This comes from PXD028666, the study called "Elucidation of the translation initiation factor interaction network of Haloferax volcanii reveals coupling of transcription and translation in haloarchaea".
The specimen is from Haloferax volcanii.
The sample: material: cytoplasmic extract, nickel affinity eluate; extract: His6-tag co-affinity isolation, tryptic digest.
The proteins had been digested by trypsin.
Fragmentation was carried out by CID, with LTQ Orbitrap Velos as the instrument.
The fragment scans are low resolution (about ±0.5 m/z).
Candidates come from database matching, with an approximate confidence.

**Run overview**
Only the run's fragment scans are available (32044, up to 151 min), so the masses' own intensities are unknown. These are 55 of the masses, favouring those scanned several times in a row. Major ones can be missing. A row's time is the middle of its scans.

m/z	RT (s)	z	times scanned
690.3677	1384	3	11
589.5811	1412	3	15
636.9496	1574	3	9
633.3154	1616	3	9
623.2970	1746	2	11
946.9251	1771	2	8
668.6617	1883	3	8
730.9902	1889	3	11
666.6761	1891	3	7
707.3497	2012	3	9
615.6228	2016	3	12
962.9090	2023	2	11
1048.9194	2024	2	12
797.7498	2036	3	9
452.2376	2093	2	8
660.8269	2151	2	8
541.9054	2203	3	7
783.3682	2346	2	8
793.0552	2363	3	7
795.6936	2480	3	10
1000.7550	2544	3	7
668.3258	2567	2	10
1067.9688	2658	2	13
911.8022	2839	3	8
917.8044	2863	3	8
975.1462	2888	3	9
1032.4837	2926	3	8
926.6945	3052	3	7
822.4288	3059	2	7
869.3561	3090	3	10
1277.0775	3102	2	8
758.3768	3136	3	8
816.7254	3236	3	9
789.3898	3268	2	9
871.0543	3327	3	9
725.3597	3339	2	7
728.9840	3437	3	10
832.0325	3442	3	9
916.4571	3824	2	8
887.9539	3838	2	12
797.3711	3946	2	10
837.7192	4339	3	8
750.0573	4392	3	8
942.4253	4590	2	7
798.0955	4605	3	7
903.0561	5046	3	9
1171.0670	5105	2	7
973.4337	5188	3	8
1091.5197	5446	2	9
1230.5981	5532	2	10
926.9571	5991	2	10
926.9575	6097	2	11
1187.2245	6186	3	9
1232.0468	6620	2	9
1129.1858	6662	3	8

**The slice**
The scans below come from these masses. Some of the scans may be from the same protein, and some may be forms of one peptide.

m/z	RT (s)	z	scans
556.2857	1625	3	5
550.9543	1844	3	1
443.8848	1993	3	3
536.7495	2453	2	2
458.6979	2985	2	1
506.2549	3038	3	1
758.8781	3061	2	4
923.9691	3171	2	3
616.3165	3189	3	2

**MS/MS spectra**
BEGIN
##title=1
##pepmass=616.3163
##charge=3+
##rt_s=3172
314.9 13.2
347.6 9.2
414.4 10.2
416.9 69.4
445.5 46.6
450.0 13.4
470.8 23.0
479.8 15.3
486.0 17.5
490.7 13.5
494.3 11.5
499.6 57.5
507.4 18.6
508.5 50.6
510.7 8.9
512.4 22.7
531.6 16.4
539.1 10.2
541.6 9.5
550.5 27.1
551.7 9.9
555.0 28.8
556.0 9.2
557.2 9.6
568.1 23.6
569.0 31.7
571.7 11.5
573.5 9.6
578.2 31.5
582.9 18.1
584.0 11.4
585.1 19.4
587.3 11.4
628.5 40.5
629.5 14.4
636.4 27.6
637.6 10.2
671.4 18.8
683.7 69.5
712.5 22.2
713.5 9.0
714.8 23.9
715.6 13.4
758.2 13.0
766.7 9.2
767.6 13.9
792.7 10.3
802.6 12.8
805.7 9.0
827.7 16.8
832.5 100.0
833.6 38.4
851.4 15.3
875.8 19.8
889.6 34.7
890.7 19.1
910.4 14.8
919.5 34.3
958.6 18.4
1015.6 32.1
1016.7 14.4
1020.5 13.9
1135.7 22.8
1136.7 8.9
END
Putative peptide: RLGGQTVDMGPVESSSVK - confident
Protein: Aspartate carbamoyltransferase (pyrB, A0A558G866)
Marked peaks:
ion	m/z
b8 2+	414.4
y8 2+	416.9
y9 2+	445.5
b9 2+	479.8
b10-H2O 2+	499.6
y5	507.4
b10 2+	508.5
b5	512.4
y6	636.4
y6 isotope	637.6
b7	712.5
b7 isotope	713.5
b15 2+	758.2
b8	827.7
y8	832.5
y8 isotope	833.6
b17 2+	851.4
y9	889.6
y9 isotope	890.7
b9	958.6
b10	1015.6
b10 isotope	1016.7
y10	1020.5
y11	1135.7
y11 isotope	1136.7

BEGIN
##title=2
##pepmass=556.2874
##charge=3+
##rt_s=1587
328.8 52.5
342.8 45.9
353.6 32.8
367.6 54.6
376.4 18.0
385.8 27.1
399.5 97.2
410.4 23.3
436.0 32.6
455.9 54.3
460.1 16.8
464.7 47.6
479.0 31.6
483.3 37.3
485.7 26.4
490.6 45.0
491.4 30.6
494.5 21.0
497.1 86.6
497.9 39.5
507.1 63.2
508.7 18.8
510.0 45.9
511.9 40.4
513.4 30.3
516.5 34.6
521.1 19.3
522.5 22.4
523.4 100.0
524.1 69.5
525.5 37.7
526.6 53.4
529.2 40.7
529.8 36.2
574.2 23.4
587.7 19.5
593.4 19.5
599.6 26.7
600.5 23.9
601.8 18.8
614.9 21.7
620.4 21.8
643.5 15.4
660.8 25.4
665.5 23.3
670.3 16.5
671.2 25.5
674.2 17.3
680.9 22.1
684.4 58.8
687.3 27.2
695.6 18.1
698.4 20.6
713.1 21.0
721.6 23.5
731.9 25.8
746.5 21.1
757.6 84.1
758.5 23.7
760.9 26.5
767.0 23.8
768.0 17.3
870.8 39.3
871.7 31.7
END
Putative peptide: M(ox)RQDHLISASHLSR - probable
Protein: Aspartate carbamoyltransferase (pyrB, A0A558G866)
Marked peaks:
ion	m/z
y9 3+	328.8
b5 2+	342.8
b6 2+	399.5
y8 2+	436.0
b7 2+	455.9
y4-H2O	494.5
y5	599.6
y6	670.3
b5	684.4
y7	757.6
y7 isotope	758.5
y13 2+	760.9
y8	870.8

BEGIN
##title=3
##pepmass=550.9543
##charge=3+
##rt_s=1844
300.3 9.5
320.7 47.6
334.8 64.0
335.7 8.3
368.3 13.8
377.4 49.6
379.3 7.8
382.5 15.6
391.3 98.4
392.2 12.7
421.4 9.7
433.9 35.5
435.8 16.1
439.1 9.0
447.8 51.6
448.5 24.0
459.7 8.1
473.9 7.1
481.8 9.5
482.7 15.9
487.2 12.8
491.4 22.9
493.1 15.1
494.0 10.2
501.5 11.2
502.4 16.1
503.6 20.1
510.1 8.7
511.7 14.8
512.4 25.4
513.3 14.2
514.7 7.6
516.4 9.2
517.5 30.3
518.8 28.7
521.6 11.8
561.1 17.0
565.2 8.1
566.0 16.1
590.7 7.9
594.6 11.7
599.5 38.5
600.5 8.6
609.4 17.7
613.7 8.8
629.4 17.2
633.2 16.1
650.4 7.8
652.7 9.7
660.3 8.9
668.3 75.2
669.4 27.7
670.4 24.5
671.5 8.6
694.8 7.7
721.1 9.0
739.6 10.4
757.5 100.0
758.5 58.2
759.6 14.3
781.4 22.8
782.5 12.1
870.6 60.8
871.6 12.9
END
Compared with scan 2, the neutral mass is about 16.00 Da lighter. Shared peaks include that scan's y5, y6, y7, y8 and y8 2+. Moved by the same mass, divided by the ion's charge: scan 2's b5 to 668.3, b5 2+ to 334.8, b6 2+ to 391.3, b7 2+ to 447.8.
Putative peptide: MRQDHLISASHLSR - confident
Protein: Aspartate carbamoyltransferase (pyrB, A0A558G866)
Marked peaks:
ion	m/z
b5 2+	334.8
y7 2+	379.3
b6 2+	391.3
y8 2+	435.8
b7 2+	447.8
b8 2+	491.4
y4	512.4
y10 2+	561.1
y5	599.5
y5 isotope	600.5
b5-H2O	650.4
b5	668.3
b5 isotope	669.4
y6	670.4
y6 isotope	671.5
y7	757.5
y7 isotope	758.5
b6	781.4
b6 isotope	782.5
y8	870.6
y8 isotope	871.6

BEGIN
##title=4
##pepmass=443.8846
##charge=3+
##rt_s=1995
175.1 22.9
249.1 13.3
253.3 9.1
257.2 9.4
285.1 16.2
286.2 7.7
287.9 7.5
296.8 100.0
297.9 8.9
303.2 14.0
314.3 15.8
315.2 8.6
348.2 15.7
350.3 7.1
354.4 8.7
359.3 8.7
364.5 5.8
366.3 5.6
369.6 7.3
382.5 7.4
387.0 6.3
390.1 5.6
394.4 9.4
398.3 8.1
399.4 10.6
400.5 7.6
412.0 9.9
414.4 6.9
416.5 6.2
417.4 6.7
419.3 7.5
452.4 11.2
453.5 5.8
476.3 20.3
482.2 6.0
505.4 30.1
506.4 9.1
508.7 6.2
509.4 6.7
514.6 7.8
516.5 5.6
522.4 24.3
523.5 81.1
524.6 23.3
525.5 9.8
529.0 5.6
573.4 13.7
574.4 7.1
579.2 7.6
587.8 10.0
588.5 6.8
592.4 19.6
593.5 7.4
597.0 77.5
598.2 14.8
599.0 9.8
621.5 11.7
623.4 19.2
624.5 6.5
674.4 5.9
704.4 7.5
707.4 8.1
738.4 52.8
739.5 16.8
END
Putative peptide: TRMSFDSAMKR - confident
Protein: Aspartate carbamoyltransferase (pyrB, A0A558G866)
Marked peaks:
ion	m/z
y1	175.1
y4 2+	253.3
y5 2+	296.8
y2	303.2
y6 2+	354.4
b4	476.3
y4	505.4
y4 isotope	506.4
y5	592.4
y5 isotope	593.5
b5	623.4
b5 isotope	624.5
y6	707.4
b6	738.4
b6 isotope	739.5

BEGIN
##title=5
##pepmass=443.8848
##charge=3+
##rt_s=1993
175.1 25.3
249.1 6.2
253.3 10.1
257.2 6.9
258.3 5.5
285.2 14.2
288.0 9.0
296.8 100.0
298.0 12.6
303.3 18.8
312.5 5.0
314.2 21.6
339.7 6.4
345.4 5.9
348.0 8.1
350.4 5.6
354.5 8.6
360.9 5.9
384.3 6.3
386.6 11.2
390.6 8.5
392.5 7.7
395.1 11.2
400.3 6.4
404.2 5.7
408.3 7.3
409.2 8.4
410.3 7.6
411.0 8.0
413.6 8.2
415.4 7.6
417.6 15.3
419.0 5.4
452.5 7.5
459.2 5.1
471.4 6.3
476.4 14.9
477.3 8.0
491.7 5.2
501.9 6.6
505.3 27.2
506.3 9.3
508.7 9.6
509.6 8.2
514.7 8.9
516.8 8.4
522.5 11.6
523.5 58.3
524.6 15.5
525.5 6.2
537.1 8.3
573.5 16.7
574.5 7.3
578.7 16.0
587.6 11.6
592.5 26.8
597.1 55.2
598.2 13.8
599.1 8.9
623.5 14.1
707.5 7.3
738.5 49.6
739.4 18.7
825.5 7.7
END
Same precursor as scan 4 and at about the same time. Shared peaks include scan 4's b6, y1, y2, y4 2+, y5, y5 2+, y6 and y6 2+.
Putative peptide: TRMSFDSAMKR - confident
Protein: Aspartate carbamoyltransferase (pyrB, A0A558G866)
Marked peaks:
ion	m/z
y1	175.1
y4 2+	253.3
y5 2+	296.8
y2	303.3
b5 2+	312.5
y6 2+	354.5
b7 2+	413.6
y8 2+	471.4
b4	476.4
y4 or b9-H2O 2+	505.3
b9 2+	514.7
y9 2+	537.1
b10 2+	578.7
y5	592.5
b5	623.5
y6	707.5
b6	738.5
b6 isotope	739.4
b7	825.5

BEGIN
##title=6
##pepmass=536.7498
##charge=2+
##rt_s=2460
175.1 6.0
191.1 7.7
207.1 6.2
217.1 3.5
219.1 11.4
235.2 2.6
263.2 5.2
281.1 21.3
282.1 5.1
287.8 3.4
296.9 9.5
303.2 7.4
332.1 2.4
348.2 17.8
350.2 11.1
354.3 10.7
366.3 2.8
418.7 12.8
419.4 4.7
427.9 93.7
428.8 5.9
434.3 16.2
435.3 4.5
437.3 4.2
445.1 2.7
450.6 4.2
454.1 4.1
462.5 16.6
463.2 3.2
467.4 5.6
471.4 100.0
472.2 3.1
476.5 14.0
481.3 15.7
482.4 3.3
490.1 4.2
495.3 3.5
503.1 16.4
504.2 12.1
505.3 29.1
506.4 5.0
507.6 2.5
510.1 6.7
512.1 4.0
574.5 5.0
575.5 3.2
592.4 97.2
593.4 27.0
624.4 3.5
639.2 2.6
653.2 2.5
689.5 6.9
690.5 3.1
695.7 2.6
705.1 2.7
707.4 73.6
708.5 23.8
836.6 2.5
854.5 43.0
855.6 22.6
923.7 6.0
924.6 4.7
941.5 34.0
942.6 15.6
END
Relative to scan 4, the neutral mass is about 257.15 Da lighter. Shared peaks include scan 4's y1, y2, y4, y5, y5 2+, y6 and y6 2+. Moved by the same mass: that scan's b4 to 219.1 (b2 here), b5 to 366.3 (b3 here), b6 to 481.3 (b4 here).
Putative peptide: MSFDSAMKR - confident
Protein: Aspartate carbamoyltransferase (pyrB, A0A558G866)
Marked peaks:
ion	m/z
y1	175.1
a2	191.1
b2	219.1
y5 2+	296.9
y2	303.2
b3-H2O	348.2
y6 2+	354.3
b3	366.3
y7 2+	427.9
y3	434.3
y3 isotope	435.3
y8-H2O 2+	462.5
y8 2+	471.4
b4	481.3
b4 isotope	482.4
y4	505.3
y4 isotope	506.4
y5-H2O	574.5
y5	592.4
y5 isotope	593.4
y6-H2O	689.5
y6	707.4
y6 isotope	708.5
y7-H2O	836.6
y7	854.5
y7 isotope	855.6
y8	941.5
y8 isotope	942.6

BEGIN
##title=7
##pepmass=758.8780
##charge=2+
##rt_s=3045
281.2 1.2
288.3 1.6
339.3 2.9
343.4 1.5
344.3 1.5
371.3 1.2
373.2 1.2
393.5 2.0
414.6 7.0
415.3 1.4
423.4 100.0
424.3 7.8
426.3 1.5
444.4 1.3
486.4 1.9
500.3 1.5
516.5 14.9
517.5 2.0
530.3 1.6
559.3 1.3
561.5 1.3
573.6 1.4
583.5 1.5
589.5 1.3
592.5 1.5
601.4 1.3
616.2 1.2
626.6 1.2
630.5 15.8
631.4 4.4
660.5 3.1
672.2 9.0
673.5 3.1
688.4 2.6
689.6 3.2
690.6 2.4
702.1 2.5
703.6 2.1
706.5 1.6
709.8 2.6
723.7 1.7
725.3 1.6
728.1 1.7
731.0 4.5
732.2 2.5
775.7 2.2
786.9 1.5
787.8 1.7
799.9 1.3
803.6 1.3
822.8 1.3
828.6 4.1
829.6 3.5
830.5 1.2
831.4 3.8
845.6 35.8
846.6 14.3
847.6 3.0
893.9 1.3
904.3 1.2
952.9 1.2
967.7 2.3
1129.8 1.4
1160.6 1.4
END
Putative peptide: AADIDADPAAFRQR - probable
Protein: Aspartate carbamoyltransferase (pyrB, A0A558G866)
Marked peaks:
ion	m/z
y7 2+	423.4
y9 2+	516.5
y11 2+	630.5
y5-NH3	660.5
b7	672.2
y7	845.6
y7 isotope	846.6

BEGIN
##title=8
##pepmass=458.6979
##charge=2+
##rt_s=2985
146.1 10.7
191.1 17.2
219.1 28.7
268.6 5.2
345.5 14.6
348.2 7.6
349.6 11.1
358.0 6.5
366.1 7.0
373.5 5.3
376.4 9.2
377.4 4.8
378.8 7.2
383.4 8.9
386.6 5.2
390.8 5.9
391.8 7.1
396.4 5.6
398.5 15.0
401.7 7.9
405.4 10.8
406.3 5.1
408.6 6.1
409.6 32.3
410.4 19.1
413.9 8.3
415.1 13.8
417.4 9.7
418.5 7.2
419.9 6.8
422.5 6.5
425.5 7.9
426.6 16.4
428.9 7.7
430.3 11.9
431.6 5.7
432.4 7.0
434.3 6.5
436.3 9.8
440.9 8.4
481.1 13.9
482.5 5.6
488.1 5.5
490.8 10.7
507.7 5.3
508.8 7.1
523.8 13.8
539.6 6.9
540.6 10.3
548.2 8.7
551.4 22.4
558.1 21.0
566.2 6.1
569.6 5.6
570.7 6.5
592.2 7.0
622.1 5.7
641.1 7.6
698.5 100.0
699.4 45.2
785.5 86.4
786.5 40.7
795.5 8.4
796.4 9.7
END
Relative to scan 6, the neutral mass is about 156.10 Da lighter. Recurring here: that scan's b2 and b3. Shifted by that mass: scan 6's y5 to 436.3 (y4 here), y6 to 551.4 (y5 here), y7 to 698.5 (y6 here), y8 to 785.5 (y7 here).
Putative peptide: MSFDSAMK - confident
Protein: Aspartate carbamoyltransferase (pyrB, A0A558G866)
Marked peaks:
ion	m/z
a2	191.1
b2	219.1
b3-H2O	348.2
b3	366.1
y4	436.3
y5	551.4
y6	698.5
y6 isotope	699.4
y7	785.5
y7 isotope	786.5

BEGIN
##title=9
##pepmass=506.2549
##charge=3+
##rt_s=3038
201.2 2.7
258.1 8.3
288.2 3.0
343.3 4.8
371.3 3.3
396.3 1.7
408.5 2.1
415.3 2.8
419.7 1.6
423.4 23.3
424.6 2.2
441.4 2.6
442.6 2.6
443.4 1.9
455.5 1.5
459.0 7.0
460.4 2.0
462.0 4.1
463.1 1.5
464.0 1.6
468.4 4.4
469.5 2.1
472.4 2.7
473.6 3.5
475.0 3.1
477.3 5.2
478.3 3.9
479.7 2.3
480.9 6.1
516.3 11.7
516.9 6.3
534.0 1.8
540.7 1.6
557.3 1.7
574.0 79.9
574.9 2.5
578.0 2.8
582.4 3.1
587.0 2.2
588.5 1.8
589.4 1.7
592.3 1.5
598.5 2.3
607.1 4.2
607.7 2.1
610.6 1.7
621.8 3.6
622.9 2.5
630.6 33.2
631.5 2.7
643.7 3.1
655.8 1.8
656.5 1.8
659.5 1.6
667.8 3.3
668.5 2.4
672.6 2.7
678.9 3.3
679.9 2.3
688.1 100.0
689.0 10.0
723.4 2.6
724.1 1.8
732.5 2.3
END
The same neutral mass as scan 7, at another charge and at about the same time. Recurring here: scan 7's y7 2+, y9 2+ and y11 2+.
Putative peptide: AADIDADPAAFRQR - confident
Protein: Aspartate carbamoyltransferase (pyrB, A0A558G866)
Marked peaks:
ion	m/z
b3	258.1
b4	371.3
y7 2+	423.4
y9 2+	516.3
y10 2+	574.0
y11 2+	630.6
y12 2+	688.1
y13 2+	723.4

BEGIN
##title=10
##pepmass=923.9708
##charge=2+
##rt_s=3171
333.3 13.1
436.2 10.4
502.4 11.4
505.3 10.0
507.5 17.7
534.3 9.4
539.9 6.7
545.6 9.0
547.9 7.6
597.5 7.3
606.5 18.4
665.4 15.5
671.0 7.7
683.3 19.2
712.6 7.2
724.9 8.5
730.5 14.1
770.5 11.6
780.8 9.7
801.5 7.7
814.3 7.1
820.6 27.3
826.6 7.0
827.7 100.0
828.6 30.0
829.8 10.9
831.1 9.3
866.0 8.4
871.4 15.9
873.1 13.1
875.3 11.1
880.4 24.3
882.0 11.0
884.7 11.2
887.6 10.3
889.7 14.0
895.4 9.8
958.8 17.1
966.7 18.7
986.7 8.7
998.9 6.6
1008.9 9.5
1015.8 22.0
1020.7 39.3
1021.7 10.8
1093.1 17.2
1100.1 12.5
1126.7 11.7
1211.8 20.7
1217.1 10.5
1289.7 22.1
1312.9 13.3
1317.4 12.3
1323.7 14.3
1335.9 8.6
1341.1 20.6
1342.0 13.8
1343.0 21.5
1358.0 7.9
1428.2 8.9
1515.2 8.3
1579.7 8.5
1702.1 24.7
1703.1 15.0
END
Same neutral mass as scan 1, in a different charge state and at about the same time. The peaks in common include scan 1's b7, b8, b9, b10, y5, y9 and y10.
Putative peptide: RLGGQTVDMGPVESSSVK - confident
Protein: Aspartate carbamoyltransferase (pyrB, A0A558G866)
Marked peaks:
ion	m/z
y3	333.3
y5	507.5
b12-H2O 2+	597.5
b12 2+	606.5
b13 2+	671.0
b7	712.6
b16 2+	801.5
b8	827.7
b8 isotope	828.6
y9	889.7
b9	958.8
b10-NH3	998.9
b10	1015.8
y10	1020.7
y10 isotope	1021.7
b12	1211.8
a13	1312.9
y13	1335.9

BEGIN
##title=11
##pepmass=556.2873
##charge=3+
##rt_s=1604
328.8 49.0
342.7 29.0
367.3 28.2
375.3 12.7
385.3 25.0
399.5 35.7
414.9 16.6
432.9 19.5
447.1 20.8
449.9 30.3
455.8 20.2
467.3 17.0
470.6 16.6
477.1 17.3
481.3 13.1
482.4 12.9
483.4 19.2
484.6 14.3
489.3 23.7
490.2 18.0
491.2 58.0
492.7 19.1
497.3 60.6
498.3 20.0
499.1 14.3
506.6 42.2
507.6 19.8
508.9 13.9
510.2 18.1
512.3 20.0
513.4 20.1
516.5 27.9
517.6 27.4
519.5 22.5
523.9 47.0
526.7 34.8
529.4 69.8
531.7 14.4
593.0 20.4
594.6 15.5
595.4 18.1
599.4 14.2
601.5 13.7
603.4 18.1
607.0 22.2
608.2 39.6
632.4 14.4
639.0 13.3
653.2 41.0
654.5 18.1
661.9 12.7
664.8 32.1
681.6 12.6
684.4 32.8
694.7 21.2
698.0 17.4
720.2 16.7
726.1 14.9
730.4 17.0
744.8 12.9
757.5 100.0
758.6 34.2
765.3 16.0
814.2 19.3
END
Same precursor as scan 2 and at about the same time. Recurring here: scan 2's b5, b6 2+, b7 2+, y5, y7 and y9 3+.
Putative peptide: M(ox)RQDHLISASHLSR - probable
Protein: Aspartate carbamoyltransferase (pyrB, A0A558G866)
Marked peaks:
ion	m/z
y9 3+	328.8
y3	375.3
b6 2+	399.5
b7 2+	455.8
y4	512.3
y5	599.4
b5	684.4
y7	757.5
y7 isotope	758.6

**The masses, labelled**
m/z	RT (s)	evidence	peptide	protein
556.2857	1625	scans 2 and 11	M(ox)RQDHLISASHLSR	pyrB
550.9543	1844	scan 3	MRQDHLISASHLSR	pyrB
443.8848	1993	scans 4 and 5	TRMSFDSAMKR	pyrB
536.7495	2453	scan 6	MSFDSAMKR	pyrB
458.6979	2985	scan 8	MSFDSAMK	pyrB
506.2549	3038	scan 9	AADIDADPAAFRQR	pyrB
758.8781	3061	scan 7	AADIDADPAAFRQR	pyrB
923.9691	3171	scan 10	RLGGQTVDMGPVESSSVK	pyrB
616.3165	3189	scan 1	RLGGQTVDMGPVESSSVK	pyrB

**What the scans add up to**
- Scans 1, 2, 3, 4, 5, 6, 7, 8, 9, 10 and 11: 6 peptides of Aspartate carbamoyltransferase (pyrB, A0A558G866). These scans cover residues 1-14, 24-37 and 54-81 of its 304 residues.